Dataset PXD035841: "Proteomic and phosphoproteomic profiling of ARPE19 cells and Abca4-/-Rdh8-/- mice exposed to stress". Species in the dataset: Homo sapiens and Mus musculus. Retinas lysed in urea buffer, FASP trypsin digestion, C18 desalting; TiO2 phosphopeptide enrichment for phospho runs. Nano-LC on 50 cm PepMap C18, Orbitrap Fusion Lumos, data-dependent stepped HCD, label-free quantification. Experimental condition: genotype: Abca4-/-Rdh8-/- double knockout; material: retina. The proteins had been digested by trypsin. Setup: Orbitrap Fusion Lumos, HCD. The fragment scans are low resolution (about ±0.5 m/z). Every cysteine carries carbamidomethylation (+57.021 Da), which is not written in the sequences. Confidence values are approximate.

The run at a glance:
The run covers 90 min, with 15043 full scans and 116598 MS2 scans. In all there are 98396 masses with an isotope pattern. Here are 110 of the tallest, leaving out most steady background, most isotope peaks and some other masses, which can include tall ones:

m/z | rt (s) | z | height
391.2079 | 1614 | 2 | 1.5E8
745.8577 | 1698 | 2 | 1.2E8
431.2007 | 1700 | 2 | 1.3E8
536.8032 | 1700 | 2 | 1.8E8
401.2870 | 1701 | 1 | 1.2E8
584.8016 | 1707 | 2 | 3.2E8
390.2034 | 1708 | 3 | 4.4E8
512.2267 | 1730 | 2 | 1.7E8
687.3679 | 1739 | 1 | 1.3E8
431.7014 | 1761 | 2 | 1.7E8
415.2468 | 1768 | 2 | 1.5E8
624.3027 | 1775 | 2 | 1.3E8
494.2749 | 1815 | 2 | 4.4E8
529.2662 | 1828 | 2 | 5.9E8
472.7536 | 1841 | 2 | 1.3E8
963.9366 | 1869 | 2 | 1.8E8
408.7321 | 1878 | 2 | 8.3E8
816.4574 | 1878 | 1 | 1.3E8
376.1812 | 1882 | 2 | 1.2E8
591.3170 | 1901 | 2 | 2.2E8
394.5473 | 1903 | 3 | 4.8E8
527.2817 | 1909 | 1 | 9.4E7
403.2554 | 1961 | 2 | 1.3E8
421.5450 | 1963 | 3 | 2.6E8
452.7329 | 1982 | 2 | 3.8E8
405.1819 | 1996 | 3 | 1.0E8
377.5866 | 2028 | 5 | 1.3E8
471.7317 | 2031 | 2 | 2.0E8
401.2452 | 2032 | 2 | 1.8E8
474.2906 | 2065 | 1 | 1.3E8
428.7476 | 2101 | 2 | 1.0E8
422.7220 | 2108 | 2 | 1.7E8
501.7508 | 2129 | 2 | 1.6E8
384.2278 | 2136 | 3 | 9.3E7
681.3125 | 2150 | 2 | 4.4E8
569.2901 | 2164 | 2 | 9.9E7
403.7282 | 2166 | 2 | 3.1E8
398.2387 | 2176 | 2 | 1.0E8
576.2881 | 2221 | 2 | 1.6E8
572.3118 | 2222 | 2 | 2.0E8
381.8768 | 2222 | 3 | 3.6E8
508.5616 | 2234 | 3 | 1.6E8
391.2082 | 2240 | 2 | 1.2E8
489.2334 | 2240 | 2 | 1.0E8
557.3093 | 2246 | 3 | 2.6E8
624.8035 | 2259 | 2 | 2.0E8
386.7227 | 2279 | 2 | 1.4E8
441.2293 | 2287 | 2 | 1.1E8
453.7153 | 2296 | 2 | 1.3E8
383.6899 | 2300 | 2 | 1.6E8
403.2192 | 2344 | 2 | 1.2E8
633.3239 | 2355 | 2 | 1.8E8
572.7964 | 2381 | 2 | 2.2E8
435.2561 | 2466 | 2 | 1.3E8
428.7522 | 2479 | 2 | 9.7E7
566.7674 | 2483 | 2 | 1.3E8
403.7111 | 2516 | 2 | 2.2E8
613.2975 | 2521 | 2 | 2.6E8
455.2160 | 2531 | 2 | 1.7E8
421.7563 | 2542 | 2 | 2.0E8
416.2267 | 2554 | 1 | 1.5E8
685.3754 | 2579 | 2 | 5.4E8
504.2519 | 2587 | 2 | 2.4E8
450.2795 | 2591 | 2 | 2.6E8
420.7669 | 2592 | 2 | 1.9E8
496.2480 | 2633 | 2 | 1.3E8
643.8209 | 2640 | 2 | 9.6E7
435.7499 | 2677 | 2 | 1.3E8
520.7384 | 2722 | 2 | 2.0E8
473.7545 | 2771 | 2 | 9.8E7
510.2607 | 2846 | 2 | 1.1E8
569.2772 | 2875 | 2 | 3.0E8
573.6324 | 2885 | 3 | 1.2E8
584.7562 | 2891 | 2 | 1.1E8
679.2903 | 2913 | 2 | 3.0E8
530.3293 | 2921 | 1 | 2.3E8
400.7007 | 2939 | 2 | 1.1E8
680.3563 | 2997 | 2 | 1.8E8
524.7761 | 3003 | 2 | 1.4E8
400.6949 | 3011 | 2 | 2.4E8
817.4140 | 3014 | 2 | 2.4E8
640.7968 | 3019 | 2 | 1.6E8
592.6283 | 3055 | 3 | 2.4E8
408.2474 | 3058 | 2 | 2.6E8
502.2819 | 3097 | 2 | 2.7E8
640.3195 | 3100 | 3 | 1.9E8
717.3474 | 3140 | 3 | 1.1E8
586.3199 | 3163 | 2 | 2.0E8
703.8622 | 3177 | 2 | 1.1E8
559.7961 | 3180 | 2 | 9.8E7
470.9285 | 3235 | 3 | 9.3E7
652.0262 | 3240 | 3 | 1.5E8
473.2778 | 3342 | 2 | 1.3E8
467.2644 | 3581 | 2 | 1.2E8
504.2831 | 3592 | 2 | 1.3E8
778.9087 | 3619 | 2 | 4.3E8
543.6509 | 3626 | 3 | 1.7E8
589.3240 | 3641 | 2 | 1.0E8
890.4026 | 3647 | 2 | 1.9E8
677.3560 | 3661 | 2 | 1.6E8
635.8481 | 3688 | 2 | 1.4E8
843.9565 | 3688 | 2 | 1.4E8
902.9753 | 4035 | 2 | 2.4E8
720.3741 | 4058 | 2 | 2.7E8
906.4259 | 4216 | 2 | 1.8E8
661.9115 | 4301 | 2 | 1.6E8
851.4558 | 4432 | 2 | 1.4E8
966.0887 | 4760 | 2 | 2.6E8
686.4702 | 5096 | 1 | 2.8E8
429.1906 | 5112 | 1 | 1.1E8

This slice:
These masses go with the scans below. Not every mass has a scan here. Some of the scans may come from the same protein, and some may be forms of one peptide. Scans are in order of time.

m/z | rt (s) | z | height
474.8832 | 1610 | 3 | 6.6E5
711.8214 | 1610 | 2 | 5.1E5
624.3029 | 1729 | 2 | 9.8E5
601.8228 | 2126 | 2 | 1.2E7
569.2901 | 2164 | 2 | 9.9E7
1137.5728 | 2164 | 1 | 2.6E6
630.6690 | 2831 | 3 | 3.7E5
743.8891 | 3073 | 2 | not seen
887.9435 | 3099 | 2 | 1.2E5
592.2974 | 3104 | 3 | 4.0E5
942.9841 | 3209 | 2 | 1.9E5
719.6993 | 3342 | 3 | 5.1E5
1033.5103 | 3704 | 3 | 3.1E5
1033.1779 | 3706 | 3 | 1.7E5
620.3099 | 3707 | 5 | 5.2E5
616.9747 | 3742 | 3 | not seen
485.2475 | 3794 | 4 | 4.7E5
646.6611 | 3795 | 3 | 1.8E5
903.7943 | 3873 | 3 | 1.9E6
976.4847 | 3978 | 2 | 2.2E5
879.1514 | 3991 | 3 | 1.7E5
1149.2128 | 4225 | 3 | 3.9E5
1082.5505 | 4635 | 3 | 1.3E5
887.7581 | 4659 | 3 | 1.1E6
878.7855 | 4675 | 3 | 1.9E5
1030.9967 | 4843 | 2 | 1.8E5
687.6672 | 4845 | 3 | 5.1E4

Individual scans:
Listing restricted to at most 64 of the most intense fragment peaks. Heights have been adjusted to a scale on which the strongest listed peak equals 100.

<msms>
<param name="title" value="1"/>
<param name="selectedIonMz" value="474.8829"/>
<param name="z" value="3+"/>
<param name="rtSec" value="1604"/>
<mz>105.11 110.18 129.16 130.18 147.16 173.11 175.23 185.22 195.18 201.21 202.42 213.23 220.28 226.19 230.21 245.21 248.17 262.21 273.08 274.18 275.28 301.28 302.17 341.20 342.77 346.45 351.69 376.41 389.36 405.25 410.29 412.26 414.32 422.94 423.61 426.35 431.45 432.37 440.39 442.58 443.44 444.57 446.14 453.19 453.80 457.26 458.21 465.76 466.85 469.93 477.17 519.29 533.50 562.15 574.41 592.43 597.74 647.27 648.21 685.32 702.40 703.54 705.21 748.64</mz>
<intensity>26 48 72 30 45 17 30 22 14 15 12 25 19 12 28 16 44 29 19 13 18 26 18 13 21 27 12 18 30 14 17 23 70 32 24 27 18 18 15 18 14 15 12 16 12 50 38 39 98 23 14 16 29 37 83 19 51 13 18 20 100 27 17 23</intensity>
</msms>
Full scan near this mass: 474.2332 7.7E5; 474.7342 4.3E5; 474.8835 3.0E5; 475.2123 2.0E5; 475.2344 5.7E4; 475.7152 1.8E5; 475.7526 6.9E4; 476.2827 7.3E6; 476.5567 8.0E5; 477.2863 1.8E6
Assignment: DNAGDETQTTDKK
How sure: 99%
Protein: Podoplanin (Pdpn, Q62011)
Identified fragments:
ion	m/z
y1	147.16
y2	275.28
y5	592.43
y9^2	533.50
y10^2	562.15
y11^2	597.74
b2	230.21
b3	301.28
b9^2	466.85
y1-H2O	129.16
b4-NH3	341.20

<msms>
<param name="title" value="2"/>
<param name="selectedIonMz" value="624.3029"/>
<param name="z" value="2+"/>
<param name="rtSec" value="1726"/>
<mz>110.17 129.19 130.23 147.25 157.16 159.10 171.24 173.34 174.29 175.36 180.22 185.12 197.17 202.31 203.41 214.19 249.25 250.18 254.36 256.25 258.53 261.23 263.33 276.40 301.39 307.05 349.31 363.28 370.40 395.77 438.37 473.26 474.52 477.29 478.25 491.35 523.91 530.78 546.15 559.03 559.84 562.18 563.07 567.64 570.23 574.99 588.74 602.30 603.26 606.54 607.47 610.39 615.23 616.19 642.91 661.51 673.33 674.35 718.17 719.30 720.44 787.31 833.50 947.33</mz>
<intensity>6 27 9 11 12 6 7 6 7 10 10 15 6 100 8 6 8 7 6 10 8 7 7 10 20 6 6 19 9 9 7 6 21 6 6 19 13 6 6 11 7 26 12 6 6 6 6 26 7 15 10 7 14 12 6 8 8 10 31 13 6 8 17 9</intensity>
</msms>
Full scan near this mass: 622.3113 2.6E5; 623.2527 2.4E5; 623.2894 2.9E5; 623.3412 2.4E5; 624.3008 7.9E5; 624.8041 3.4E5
Assignment: SNVNDGVAQSTR
How sure: 99%
Protein: Triosephosphate isomerase (Tpi1, P17751)
Identified fragments:
ion	m/z
y1	175.36
y2	276.40
y3	363.28
y4	491.35
y5	562.18
y6	661.51
y7	718.17
y8	833.50
y9	947.33
y9^2	474.52
y10^2	523.91
b2	202.31
b3	301.39
y1-H2O	157.16
y4-H2O	473.26
b2-NH3	185.12
b6-NH3	570.23
a2	174.29
precursor-H2O^2	615.23
y5+i	563.07
y7+i	719.30

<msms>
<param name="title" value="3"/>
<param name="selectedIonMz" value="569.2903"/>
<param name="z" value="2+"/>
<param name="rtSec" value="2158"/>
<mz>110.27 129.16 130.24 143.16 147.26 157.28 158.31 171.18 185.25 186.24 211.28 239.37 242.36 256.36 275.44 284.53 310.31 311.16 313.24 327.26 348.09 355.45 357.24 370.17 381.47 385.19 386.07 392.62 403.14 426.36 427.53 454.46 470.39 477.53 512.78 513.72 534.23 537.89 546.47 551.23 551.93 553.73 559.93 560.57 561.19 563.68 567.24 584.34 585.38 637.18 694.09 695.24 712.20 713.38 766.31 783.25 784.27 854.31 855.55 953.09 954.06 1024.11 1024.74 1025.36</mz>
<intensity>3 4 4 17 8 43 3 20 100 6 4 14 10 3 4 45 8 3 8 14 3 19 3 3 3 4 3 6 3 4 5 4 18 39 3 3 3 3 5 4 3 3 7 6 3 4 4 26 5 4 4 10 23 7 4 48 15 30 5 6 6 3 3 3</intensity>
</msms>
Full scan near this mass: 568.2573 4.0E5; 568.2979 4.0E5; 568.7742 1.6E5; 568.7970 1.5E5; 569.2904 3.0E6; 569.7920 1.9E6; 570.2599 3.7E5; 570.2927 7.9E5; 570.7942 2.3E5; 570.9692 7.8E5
Assignment: IAVAAQNCYK
How sure: 99%
Protein: Triosephosphate isomerase (Tpi1, P17751)
Identified fragments:
ion	m/z
y1	147.26
y2	310.31
y3	470.39
y4	584.34
y5	712.20
y6	783.25
y7	854.31
y8^2	477.53
y9	1024.74
b2	185.25
b3	284.53
b4	355.45
b5	426.36
y1-H2O	129.16
y4-NH3	567.24
y5-NH3	695.24
a2	157.28
a3	256.36
a4	327.26
y4+i	585.38
y5+i	713.38
y6+i	784.27

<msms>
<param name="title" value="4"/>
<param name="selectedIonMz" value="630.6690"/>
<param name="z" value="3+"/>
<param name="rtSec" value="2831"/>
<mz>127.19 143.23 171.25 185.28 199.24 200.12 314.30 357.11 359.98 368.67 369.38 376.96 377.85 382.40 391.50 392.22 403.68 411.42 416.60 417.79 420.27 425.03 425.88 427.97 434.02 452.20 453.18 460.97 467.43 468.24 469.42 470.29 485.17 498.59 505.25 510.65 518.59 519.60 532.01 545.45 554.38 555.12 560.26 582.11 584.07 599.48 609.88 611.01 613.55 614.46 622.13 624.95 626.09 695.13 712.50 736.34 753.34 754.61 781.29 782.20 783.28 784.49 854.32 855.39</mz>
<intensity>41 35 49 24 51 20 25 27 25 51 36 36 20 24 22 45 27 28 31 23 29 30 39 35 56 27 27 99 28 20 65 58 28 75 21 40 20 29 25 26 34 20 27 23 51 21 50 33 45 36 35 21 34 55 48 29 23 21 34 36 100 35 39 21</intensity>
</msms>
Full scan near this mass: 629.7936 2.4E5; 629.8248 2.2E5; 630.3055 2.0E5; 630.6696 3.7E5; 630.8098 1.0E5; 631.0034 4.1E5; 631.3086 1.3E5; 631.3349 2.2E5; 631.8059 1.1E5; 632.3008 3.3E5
Assignment: no reliable match

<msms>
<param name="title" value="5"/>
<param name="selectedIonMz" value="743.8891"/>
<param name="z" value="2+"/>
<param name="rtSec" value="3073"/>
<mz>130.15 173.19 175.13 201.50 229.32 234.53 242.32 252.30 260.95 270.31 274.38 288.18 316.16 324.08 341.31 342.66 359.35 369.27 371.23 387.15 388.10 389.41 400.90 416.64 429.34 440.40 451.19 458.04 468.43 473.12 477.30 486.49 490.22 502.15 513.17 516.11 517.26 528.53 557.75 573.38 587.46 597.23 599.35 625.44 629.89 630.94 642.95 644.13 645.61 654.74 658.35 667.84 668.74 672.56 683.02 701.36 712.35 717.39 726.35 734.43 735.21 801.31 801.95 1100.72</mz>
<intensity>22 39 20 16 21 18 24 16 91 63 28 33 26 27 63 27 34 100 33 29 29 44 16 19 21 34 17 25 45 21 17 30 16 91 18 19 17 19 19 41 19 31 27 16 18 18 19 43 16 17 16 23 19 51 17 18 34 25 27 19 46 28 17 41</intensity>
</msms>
Assignment: EGTVVEAEVALQNK
How sure: 99%
Protein: Nucleoredoxin-like protein 2 (Nxnl2, Q9D531)
Identified fragments:
ion	m/z
y2	260.95
y3	389.41
y4	502.15
y5	573.38
y6	672.56
y7	801.31
y10	1100.72
b3	288.18
b4	387.15
b5	486.49
y1-NH3	130.15
y3-H2O	371.23
b4-H2O	369.27
b5-H2O	468.43
b6-H2O	597.23
a6	587.46
precursor-H2O^2	735.21

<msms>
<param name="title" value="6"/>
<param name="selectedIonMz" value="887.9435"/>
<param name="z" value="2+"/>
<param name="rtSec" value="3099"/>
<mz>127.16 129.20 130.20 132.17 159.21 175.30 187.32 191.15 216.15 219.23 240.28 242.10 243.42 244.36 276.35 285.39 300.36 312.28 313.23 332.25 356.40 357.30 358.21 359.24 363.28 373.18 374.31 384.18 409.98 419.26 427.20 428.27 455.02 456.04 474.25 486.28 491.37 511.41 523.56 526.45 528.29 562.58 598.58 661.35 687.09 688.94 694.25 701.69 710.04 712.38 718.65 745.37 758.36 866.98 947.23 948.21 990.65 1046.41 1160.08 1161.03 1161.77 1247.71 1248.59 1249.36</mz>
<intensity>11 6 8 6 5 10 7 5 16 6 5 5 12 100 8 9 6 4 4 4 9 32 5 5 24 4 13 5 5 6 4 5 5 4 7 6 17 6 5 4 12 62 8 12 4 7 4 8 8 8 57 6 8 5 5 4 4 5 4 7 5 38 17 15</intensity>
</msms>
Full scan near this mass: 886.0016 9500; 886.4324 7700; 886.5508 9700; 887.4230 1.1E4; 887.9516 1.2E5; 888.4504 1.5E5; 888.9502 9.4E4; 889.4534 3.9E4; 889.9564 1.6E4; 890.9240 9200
Against scan 2, the neutral mass is about 527.28 Da heavier. Recurring here: that scan's y1, y2, y3, y4, y5, y6 and y7.
Assignment: GWLK[+43.0058]SNVNDGVAQSTR
How sure: 90%
Protein: Triosephosphate isomerase (Tpi1, P17751)
Identified fragments:
ion	m/z
y1	175.30
y2	276.35
y3	363.28
y4	491.37
y5	562.58
y6	661.35
y7	718.65
y12	1247.71
y13^2	710.04
b2	244.36
b3	357.30
b4	528.29
b4-NH3	511.41
b6-NH3	712.38
a2	216.15
b5-NH3 or b11-H2O^2	598.58
imm W	159.21
b3+i	358.21
y12+i	1248.59

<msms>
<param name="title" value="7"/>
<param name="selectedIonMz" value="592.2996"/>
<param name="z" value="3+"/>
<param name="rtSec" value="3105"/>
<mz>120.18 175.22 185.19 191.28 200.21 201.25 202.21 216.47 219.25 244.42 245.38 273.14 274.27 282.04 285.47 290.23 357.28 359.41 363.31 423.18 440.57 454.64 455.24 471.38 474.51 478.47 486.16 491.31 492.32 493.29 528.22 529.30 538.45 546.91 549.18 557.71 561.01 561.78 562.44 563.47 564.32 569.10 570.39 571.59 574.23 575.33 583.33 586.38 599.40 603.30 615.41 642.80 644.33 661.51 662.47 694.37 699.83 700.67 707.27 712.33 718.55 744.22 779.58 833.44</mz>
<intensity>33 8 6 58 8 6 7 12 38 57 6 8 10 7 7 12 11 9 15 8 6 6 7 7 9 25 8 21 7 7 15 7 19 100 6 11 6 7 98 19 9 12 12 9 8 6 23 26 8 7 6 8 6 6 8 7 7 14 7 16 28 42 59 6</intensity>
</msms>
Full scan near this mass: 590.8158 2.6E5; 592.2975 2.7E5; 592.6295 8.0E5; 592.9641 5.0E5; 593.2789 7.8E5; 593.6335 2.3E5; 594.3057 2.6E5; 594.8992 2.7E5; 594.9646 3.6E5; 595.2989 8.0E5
Same neutral mass as scan 6, in a different charge state and at about the same time. Shared peaks include scan 6's b3, b4, y1, y3, y4, y5, y6 and y7.
Assignment: GWLK[+43.0058]SNVNDGVAQSTR
How sure: 85%
Close rivals: another sequence or form (prob. 15%)
Protein: Triosephosphate isomerase (Tpi1, P17751)
Identified fragments:
ion	m/z
y1	175.22
y3	363.31
y4	491.31
y5	562.44
y6	661.51
y7	718.55
y8	833.44
y9^2	474.51
b2	244.42
b3	357.28
b4	528.22
b5	615.41
b10^2	557.71
precursor-H2O^3	586.38
y4+i	492.32
y5+i	563.47

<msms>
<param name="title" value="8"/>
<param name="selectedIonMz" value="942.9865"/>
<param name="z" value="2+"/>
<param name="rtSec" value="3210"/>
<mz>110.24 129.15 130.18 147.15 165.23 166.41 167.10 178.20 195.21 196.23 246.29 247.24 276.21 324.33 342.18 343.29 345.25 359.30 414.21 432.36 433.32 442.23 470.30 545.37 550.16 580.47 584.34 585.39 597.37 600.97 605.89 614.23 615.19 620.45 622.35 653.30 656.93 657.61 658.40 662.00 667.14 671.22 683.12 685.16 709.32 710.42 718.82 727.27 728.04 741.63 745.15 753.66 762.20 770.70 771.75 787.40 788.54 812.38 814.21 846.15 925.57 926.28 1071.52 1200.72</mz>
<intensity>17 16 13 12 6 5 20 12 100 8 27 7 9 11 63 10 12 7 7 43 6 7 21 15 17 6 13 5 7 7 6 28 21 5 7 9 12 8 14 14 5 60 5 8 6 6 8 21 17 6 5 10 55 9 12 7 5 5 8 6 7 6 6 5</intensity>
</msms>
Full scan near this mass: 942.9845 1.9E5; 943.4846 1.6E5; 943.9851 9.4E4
Assignment: GHFQNTEFHELISVVK
How sure: 99%
Protein: Serine hydrolase RBBP9 (Rbbp9, O88851)
Identified fragments:
ion	m/z
y1	147.15
y2	246.29
y3	345.25
y4	432.36
y5	545.37
y6	658.40
y7	787.40
y10	1200.72
y10^2	600.97
y14^2	846.15
b2	195.21
b3	342.18
b4	470.30
b5	584.34
b11^2	671.22
y1-H2O	129.15
b3-H2O	324.33
a2	167.10
a4	442.23
imm H	110.24
y4+i	433.32
b5+i	585.39

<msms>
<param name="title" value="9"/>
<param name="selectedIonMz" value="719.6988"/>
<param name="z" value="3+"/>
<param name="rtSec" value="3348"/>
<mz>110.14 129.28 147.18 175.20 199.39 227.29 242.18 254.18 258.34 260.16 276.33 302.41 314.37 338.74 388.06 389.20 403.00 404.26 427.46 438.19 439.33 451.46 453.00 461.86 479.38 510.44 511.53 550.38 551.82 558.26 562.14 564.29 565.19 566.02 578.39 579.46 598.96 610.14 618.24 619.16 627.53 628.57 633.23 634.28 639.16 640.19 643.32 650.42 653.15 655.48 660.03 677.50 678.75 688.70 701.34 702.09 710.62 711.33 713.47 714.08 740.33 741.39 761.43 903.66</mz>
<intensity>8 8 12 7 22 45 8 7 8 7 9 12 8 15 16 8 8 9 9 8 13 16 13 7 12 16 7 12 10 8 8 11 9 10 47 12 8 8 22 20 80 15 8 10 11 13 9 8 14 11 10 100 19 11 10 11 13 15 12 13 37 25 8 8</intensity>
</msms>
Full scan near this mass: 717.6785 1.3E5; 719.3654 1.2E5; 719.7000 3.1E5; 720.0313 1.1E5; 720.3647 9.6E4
Assignment: FKKCIAVGM[+15.9949]AMDLVLDDSK
How sure: 50%
Close rivals: FKKCIAVGMAM[+15.9949]DLVLDDSK (prob. 35%); another sequence or form (prob. 15%)
These differ only in where the modification sits.
Protein: Thyroid hormone receptor alpha (Thra, P63058)
Identified fragments (first sequence):
ion	m/z
y1	147.18
y3^2	175.20
b2	276.33
b3	404.26
b4	564.29
b5	677.50
b10^2	562.14
b8^2 or y8^2	453.00
y11^2 or b11^2	627.53

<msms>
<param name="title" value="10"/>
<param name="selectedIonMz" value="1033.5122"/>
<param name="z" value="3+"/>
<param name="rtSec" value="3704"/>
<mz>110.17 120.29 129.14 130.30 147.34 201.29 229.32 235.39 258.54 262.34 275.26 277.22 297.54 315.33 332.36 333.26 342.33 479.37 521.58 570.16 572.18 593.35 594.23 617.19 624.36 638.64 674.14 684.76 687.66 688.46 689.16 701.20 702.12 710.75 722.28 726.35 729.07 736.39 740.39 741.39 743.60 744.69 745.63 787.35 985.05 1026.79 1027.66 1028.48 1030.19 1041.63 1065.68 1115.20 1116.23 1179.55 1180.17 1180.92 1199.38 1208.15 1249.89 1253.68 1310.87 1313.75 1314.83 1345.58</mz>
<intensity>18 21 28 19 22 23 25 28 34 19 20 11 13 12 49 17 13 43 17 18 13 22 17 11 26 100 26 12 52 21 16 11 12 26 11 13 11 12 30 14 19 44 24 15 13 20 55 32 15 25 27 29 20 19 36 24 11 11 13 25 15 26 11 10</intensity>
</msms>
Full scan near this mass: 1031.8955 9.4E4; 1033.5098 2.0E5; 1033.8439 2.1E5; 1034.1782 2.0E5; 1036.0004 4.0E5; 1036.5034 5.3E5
Assignment: EVLADRPLFPHVLCHNCAVEFNFGQK with an M+1 precursor
How sure: 65%
Close rivals: EVLADRPLFPHVLCHN[+0.9840]CAVEFNFGQK (prob. 20%); another sequence or form (prob. 15%)
The extra dalton could be deamidation or an isotope peak.
Protein: Heterogeneous nuclear ribonucleoprotein U (Hnrnpu, Q8VEK3)
Identified fragments (first sequence):
ion	m/z
y1	147.34
y2	275.26
y3	332.36
y4	479.37
y5	593.35
y5^2	297.54
y6	740.39
y11	1313.75
b2	229.32
b3	342.33
b9	1041.63
b9^2	521.58
b10^2	570.16
b11^2	638.64
b13^2	744.69
b17^2	1030.19
b18^2	1065.68
b19^2	1115.20
b20^2	1179.55
y3-NH3	315.33
a2	201.29
precursor-H2O^3	1027.66
imm H	110.17
imm F	120.29
y6+i	741.39
y11+i	1314.83

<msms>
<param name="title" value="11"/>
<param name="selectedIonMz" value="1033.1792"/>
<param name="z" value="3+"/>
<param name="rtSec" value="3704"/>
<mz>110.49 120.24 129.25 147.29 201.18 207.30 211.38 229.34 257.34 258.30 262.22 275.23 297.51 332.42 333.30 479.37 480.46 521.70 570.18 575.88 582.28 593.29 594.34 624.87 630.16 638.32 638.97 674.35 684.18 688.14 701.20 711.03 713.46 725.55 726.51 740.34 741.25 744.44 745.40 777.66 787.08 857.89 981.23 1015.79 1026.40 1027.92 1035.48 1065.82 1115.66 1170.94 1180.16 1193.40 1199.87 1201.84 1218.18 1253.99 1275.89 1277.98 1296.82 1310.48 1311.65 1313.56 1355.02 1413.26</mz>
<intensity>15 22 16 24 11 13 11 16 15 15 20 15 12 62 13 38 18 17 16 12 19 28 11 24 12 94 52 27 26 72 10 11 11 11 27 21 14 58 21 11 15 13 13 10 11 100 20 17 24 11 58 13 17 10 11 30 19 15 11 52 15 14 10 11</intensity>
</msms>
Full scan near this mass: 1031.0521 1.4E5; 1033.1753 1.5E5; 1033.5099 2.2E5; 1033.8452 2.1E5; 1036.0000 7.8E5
Assignment: EVLADRPLFPHVLCHNCAVEFNFGQK
How sure: 99%
Protein: Heterogeneous nuclear ribonucleoprotein U (Hnrnpu, Q8VEK3)
Identified fragments:
ion	m/z
y1	147.29
y2	275.23
y3	332.42
y4	479.37
y5	593.29
y5^2	297.51
y6	740.34
y11	1313.56
y21^3	857.89
b2	229.34
b9^2	521.70
b10^2	570.18
b11	1275.89
b11^2	638.32
b12^2	688.14
b13^2	744.44
b18^2	1065.82
b18^3	711.03
b20^3	787.08
b22^2	1310.48
y2-H2O	257.34
a2	201.18
imm F	120.24
y5+i	594.34

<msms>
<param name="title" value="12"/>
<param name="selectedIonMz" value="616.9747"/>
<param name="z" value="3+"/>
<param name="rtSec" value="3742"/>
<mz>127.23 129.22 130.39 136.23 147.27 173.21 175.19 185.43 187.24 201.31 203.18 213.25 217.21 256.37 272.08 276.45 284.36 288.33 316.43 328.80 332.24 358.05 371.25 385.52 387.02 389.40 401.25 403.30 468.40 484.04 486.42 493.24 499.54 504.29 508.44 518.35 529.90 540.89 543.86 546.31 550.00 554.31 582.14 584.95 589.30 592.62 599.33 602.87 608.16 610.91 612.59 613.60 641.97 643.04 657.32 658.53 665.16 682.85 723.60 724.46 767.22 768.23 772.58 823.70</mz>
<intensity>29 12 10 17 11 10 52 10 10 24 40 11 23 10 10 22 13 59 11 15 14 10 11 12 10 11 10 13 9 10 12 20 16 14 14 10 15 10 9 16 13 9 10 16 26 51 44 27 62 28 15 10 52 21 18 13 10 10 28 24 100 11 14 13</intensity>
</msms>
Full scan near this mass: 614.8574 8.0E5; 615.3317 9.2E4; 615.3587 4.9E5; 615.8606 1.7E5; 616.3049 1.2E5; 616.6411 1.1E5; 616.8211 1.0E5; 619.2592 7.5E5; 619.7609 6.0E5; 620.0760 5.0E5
Assignment: AMLSYVWPEDRPDLR with an M+1 precursor
How sure: 85%
Close rivals: another sequence or form (prob. 15%)
Protein: Iron-sulfur clusters transporter ABCB7, mitochondrial (Abcb7, Q61102)
Identified fragments:
ion	m/z
y1	175.19
y2	288.33
y8^2	499.54
y9^2	592.62
y10^2	641.97
y12^2	767.22
y13^2	823.70
b2	203.18
y3 or b4	403.30
y11^2 or b12^2	723.60
precursor-H2O^3	610.91
imm Y	136.23

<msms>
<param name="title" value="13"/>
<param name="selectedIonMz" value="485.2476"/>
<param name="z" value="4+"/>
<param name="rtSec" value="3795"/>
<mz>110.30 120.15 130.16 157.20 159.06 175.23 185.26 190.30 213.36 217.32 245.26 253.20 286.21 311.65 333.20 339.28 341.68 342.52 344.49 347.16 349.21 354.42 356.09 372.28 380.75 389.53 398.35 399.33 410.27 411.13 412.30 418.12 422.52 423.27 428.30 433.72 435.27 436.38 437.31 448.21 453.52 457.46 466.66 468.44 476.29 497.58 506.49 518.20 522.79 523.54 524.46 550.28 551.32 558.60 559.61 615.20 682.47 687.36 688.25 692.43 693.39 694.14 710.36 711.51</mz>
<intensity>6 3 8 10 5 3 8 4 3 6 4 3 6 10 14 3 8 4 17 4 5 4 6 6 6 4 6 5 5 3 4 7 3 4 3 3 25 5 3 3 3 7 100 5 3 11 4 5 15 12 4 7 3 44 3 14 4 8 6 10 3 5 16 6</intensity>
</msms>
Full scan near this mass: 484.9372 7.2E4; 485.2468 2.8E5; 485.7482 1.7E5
Assignment: ELHGSWLALPFHDPYR
How sure: 99%
Protein: Nucleoredoxin-like protein 2 (Nxnl2, Q9D531)
Identified fragments:
ion	m/z
y1	175.23
y3	435.27
y4	550.28
y5	687.36
y5^2	344.49
y8^2	522.79
y9^2	558.60
y10^2	615.20
b6	710.36
y1-H2O	157.20
b6-H2O	692.43
y7^2 or y11-H2O^3	466.66
imm F	120.15
imm W	159.06
y3+i	436.38
y4+i	551.32
b6-H2O+i	693.39
b6+i	711.51

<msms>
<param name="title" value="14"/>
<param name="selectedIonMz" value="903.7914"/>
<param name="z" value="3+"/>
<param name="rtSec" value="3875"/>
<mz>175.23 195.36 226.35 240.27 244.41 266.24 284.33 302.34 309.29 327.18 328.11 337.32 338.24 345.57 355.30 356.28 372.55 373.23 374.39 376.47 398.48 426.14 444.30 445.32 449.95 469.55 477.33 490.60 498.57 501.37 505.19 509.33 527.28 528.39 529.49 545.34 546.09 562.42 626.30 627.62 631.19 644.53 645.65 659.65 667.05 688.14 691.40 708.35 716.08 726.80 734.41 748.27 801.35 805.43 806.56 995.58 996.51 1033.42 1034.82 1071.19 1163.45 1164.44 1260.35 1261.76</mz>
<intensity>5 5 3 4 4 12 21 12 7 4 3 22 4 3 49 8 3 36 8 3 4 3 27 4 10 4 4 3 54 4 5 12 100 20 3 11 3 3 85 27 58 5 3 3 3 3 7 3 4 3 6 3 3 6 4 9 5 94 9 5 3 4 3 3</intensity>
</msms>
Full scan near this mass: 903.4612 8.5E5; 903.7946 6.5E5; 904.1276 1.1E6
Assignment: [+43.0058]-SATAATVPPAAPAGEGGPPAPPPNLTSNR
How sure: 70%
Close rivals: another sequence or form (prob. 30%)
Protein: Vesicle-associated membrane protein 2 (Vamp2, P63044), if the peptide is right
Identified fragments:
ion	m/z
y1	175.23
y4	477.33
y7	801.35
y8^2	449.95
y9	995.58
y9^2	498.57
y12^2	631.19
y22^2	1033.42
y9+i	996.51

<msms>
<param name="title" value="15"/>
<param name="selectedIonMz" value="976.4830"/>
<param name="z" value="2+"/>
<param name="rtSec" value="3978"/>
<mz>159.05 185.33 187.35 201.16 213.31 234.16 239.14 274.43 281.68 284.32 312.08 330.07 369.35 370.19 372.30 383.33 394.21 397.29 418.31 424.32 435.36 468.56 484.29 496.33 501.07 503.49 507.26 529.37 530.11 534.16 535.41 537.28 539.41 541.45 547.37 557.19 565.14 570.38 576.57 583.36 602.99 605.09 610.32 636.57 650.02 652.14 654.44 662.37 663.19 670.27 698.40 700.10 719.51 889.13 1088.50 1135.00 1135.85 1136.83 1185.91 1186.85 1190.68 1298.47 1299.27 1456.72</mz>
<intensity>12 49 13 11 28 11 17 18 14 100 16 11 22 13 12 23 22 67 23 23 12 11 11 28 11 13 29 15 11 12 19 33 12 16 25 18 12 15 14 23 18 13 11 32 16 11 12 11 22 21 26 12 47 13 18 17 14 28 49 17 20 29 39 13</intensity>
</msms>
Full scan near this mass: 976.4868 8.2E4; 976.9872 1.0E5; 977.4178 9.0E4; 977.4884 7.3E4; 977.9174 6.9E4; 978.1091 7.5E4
Assignment: ALVLVSAYTSDLGDENER
How sure: 60%
Close rivals: AIVLVSAYTSDLGDENER (prob. 35%)
I/L variants: identical fragment masses.
Protein: Serine hydrolase RBBP9 (Rbbp9, O88851)
Identified fragments (first sequence):
ion	m/z
y3	418.31
y4	547.37
y5	662.37
y6	719.51
y11	1298.47
y11^2	650.02
y13	1456.72
b2	185.33
b3	284.32
b4	397.29
b5	496.33
b6	583.36
b7	654.44
y4-H2O	529.37
b7-H2O	636.57
a4	369.35
a5	468.56

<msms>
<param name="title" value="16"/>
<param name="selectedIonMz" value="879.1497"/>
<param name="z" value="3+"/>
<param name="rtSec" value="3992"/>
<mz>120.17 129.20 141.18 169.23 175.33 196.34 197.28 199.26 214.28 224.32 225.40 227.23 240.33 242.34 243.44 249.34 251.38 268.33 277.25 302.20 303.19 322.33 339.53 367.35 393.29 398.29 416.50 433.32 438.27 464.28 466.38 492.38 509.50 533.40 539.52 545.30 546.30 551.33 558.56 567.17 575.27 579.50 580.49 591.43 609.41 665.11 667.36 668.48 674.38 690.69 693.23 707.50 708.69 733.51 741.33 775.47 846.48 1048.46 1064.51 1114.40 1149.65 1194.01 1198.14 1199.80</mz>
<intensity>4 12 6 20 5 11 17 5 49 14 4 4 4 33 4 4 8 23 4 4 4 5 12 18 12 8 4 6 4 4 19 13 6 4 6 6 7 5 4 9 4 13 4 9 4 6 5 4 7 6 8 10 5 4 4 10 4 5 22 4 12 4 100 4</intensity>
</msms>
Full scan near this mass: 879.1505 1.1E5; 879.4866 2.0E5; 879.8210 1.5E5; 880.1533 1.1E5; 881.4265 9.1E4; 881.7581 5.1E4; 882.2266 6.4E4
Assignment: QLPAVVVLKPGGDVLTSDATEEIQR
How sure: 99%
Protein: Nucleoredoxin-like protein 1 (Nxnl1, Q8VC33)
Identified fragments:
ion	m/z
y1	175.33
y2	303.19
y4	545.30
y5	674.38
y6	775.47
y7	846.48
y10	1149.65
y20^2	1064.51
y23^2	1198.14
b2	242.34
b5	509.50
b7	707.50
y3-H2O	398.29
b3-NH3	322.33
b4-NH3	393.29
b5-NH3	492.38
b6-NH3	591.43
a2	214.28
b7+i	708.69

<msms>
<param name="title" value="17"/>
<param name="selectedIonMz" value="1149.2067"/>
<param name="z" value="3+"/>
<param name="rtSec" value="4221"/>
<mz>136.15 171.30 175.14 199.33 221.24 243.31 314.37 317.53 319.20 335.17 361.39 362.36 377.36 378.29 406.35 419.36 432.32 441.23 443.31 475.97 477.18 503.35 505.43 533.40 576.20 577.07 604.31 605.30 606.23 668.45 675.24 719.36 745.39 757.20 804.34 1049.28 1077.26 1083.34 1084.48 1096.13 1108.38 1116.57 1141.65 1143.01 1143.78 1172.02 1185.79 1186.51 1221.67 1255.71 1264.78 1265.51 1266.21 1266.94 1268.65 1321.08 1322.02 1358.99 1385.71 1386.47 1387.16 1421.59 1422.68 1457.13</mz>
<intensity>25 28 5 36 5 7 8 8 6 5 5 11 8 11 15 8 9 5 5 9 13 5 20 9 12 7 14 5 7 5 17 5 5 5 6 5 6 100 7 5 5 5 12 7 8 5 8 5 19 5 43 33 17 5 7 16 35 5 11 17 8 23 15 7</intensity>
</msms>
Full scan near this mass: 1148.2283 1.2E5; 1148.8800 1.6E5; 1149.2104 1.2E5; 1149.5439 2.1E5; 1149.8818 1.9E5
Assignment: VVYGGGAAEISCALAVSQ[+0.9840]EADKCPTLEQYAMR
How sure: 80%
Close rivals: another sequence or form (prob. 20%)
Protein: T-complex protein 1 subunit epsilon (Cct5, P80316), if the peptide is right
Identified fragments:
ion	m/z
y1	175.14
y3	377.36
y5	668.45
y20^2	1141.65
y21^2	1221.67
y22^2	1264.78
y23^2	1322.02
y24^2	1386.47
y25^2	1421.59
y26^2	1457.13
y30^3	1083.34
y31^3	1116.57
b2	199.33
b3	362.36
b4	419.36
b6	533.40
b7	604.31
b9	804.34
a2	171.30
b8 or b14^2	675.24
imm Y	136.15
b7+i	605.30

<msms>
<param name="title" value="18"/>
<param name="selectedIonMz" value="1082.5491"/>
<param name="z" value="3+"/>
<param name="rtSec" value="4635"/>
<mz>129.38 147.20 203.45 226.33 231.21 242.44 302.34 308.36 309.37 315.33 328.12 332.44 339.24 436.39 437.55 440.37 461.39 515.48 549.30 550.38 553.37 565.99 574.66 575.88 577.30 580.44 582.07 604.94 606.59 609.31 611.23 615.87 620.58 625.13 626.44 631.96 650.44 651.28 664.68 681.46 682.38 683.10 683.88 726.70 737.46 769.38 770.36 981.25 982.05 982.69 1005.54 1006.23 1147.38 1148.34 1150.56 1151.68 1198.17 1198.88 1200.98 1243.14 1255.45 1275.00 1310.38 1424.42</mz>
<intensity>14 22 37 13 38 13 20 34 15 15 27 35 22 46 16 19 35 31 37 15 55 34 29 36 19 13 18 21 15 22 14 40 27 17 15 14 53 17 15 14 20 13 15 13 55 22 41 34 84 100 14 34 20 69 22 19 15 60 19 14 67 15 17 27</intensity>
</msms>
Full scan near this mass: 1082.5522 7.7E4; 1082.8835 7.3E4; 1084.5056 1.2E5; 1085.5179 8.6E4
Assignment: VMAPPLQITPQTATVAFDNVHFEYIEGQK with an M+1 precursor
How sure: 25%
Close rivals: VMAPPLQITPQTATVAFDN[+0.9840]VHFEYIEGQK (prob. 25%); VMAPPLQITPQ[+0.9840]TATVAFDNVHFEYIEGQK (prob. 25%); VMAPPLQ[+0.9840]ITPQTATVAFDNVHFEYIEGQK (prob. 5%); another sequence or form (prob. 20%)
Protein: Iron-sulfur clusters transporter ABCB7, mitochondrial (Abcb7, Q61102), if the peptide is right
Identified fragments (first sequence):
ion	m/z
y1	147.20
y3	332.44
y4	461.39
y9	1150.56
y9^2	575.88
y11^2	682.38
y21^2	1198.17
y26^3	982.05
b2	231.21
b3	302.34
b6	609.31
y3-NH3	315.33
y6 or b7	737.46
y9+i	1151.68

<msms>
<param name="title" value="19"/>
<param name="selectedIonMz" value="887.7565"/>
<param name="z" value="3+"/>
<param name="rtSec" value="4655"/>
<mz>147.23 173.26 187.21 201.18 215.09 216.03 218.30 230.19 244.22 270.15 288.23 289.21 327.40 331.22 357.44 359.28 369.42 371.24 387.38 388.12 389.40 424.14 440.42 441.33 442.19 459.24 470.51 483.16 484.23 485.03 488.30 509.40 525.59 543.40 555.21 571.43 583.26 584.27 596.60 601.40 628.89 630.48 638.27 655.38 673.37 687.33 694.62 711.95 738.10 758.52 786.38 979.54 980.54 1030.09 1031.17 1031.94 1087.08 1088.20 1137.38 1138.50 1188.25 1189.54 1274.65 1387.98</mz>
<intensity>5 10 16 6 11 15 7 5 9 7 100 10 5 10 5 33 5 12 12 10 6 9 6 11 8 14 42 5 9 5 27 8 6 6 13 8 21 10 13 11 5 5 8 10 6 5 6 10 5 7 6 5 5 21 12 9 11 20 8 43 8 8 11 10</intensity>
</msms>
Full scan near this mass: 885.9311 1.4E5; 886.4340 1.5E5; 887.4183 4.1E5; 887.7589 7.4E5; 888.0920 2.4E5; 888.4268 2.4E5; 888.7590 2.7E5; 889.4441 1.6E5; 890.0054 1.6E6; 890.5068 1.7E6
Assignment: DGDVTITNDGATILSMMDVDHQIAK with an M+1 precursor
How sure: 75%
Close rivals: DGDVTITN[+0.9840]DGATILSMMDVDHQIAK (prob. 10%); another sequence or form (prob. 15%)
The extra dalton could be deamidation or an isotope peak.
Protein: T-complex protein 1 subunit epsilon (Cct5, P80316)
Identified fragments (first sequence):
ion	m/z
y1	147.23
y2	218.30
y3	331.22
y4	459.24
y4^2	230.19
y5	596.60
y11	1274.65
y12	1387.98
y20^2	1087.08
b2	173.26
b3	288.23
b4	387.38
b5	488.30
b6	601.40
y2-NH3	201.18
y4-H2O	441.33
b3-H2O	270.15
b6-H2O	583.26
a4	359.28
b6-H2O+i	584.27

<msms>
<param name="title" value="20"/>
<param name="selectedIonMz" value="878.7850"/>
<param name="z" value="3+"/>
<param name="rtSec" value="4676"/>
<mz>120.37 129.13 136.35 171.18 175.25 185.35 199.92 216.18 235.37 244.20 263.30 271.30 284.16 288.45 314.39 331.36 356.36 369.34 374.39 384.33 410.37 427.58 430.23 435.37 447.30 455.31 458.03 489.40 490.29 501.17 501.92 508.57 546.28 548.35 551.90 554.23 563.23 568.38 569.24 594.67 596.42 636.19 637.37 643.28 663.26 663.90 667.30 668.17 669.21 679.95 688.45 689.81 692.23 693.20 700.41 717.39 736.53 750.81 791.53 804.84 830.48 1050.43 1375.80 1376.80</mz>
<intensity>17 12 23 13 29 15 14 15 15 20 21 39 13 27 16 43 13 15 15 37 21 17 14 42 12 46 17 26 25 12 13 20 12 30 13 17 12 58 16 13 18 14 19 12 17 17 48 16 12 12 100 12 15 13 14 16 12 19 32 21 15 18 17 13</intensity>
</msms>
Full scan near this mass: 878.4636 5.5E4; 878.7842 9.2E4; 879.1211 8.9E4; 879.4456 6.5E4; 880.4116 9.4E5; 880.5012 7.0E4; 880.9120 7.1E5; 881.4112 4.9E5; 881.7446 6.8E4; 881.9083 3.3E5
Assignment: AAQLALVYVSQDPTEEQQDLFLR
How sure: 99%
Protein: Nucleoredoxin-like protein 1 (Nxnl1, Q8VC33)
Identified fragments:
ion	m/z
y1	175.25
y3	435.37
y4	548.35
y6	791.53
y11	1375.80
y11^2	688.45
b3	271.30
b4	384.33
b5	455.31
b6	568.38
b8	830.48
a4	356.36
b6+i	569.24
y11+i	1376.80

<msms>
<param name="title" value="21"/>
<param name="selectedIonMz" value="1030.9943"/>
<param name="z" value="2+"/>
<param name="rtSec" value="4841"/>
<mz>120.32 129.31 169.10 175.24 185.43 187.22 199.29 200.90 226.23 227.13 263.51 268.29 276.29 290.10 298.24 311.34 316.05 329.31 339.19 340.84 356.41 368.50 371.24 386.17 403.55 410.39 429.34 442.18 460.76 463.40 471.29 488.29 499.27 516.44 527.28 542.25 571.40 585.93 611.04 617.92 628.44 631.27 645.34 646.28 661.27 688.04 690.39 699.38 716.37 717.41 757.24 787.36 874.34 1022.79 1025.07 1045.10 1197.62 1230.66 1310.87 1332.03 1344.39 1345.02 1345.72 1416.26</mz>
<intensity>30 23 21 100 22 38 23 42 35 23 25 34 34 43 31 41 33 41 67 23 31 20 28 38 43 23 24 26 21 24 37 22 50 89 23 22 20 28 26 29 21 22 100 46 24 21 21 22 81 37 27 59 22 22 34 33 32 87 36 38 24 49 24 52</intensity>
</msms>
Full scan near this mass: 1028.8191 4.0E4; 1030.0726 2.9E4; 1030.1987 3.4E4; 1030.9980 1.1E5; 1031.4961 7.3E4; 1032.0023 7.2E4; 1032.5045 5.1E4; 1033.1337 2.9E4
Assignment: LGPACFANWQEAAELLDR
How sure: 99%
Protein: Nucleoredoxin-like protein 1 (Nxnl1, Q8VC33)
Identified fragments:
ion	m/z
y1	175.24
y2	290.10
y3	403.55
y4	516.44
y5	645.34
y6	716.37
y7	787.36
y10	1230.66
b3	268.29
b4	339.19
b5	499.27
b12	1345.72
a5	471.29
b6-H2O or y5-NH3	628.44
b7-H2O or y6-NH3	699.38
imm F	120.32

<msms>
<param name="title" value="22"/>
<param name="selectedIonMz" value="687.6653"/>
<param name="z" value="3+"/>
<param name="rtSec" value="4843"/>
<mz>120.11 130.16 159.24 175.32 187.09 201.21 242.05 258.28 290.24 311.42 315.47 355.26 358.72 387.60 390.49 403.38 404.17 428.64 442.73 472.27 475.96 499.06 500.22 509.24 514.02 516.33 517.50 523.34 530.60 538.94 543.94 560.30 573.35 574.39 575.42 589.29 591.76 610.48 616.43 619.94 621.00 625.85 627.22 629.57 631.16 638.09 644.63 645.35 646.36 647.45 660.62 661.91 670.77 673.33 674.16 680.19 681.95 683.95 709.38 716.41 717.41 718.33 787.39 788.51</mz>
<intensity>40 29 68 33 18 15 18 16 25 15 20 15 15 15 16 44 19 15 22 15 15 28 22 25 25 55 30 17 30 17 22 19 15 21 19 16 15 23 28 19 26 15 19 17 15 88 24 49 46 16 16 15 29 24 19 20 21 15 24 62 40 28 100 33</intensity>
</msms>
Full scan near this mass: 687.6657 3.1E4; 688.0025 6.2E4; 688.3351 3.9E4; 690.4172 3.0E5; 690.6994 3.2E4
Same neutral mass as scan 21, at another charge and at about the same time. Recurring here: scan 21's y1, y2, y3, y4, y5, y6 and y7.
Assignment: LGPACFANWQEAAELLDR
How sure: 99%
Protein: Nucleoredoxin-like protein 1 (Nxnl1, Q8VC33)
Identified fragments:
ion	m/z
y1	175.32
y2	290.24
y3	403.38
y4	516.33
y5	645.35
y6	716.41
y7	787.39
b9^2	509.24
b10^2	573.35
b11^2	638.09
b12^2 or y11^2	673.33
precursor-H2O^3	681.95
imm F	120.11
imm W	159.24
y7+i	788.51

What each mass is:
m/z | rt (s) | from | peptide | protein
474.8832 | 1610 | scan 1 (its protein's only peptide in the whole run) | DNAGDETQTTDKK | Pdpn (rests on one peptide)
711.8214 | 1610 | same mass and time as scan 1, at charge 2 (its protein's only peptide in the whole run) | DNAGDETQTTDKK | Pdpn (rests on one peptide)
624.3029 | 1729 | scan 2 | SNVNDGVAQSTR | Tpi1
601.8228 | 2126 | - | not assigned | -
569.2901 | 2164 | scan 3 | IAVAAQNCYK | Tpi1
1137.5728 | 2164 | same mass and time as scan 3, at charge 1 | IAVAAQNCYK | Tpi1
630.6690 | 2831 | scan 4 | not assigned | -
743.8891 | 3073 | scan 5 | EGTVVEAEVALQNK | Nxnl2
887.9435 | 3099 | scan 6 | GWLK[+43.0058]SNVNDGVAQSTR | Tpi1
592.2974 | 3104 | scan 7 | GWLK[+43.0058]SNVNDGVAQSTR | Tpi1
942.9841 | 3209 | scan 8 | GHFQNTEFHELISVVK | Rbbp9
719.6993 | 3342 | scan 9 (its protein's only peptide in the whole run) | FKKCIAVGM[+15.9949]AMDLVLDDSK (site uncertain) | Thra (rests on one peptide)
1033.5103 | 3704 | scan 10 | EVLADRPLFPHVLCHNCAVEFNFGQK with an M+1 precursor (uncertain) | Hnrnpu
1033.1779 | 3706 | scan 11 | EVLADRPLFPHVLCHNCAVEFNFGQK | Hnrnpu
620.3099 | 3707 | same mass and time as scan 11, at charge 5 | EVLADRPLFPHVLCHNCAVEFNFGQK | Hnrnpu
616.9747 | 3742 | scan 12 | AMLSYVWPEDRPDLR with an M+1 precursor | Abcb7
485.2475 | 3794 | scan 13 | ELHGSWLALPFHDPYR | Nxnl2
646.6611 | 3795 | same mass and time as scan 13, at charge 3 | ELHGSWLALPFHDPYR | Nxnl2
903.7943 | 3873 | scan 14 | [+43.0058]-SATAATVPPAAPAGEGGPPAPPPNLTSNR (uncertain) | Vamp2, if the peptide is right
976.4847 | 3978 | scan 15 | ALVLVSAYTSDLGDENER (I or L uncertain) | Rbbp9
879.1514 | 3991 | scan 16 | QLPAVVVLKPGGDVLTSDATEEIQR | Nxnl1
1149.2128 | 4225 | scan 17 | VVYGGGAAEISCALAVSQ[+0.9840]EADKCPTLEQYAMR (uncertain) | Cct5, if the peptide is right
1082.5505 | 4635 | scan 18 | VMAPPLQITPQTATVAFDNVHFEYIEGQK with an M+1 precursor (only a guess) | Abcb7, if the peptide is right
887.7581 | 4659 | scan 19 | DGDVTITNDGATILSMMDVDHQIAK with an M+1 precursor (uncertain) | Cct5
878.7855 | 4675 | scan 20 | AAQLALVYVSQDPTEEQQDLFLR | Nxnl1
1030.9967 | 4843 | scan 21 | LGPACFANWQEAAELLDR | Nxnl1
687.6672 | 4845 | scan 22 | LGPACFANWQEAAELLDR | Nxnl1

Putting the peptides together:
- Scans 2, 3, 6 and 7: 3 peptides of Triosephosphate isomerase (Tpi1, P17751). These scans cover residues 60-69 and 191-206 of its 249 residues.
- Scans 5 and 13: 2 peptides of Nucleoredoxin-like protein 2 (Nxnl2, Q9D531). These scans cover residues 14-27 and 85-100 of its 156 residues.
- Scans 8 and 15: 2 peptides of Serine hydrolase RBBP9 (Rbbp9, O88851). These scans cover residues 92-109 and 164-179 of its 186 residues.
- Scans 16, 20, 21 and 22: 3 peptides of Nucleoredoxin-like protein 1 (Nxnl1, Q8VC33). These scans cover residues 70-92 and 119-161 of its 217 residues.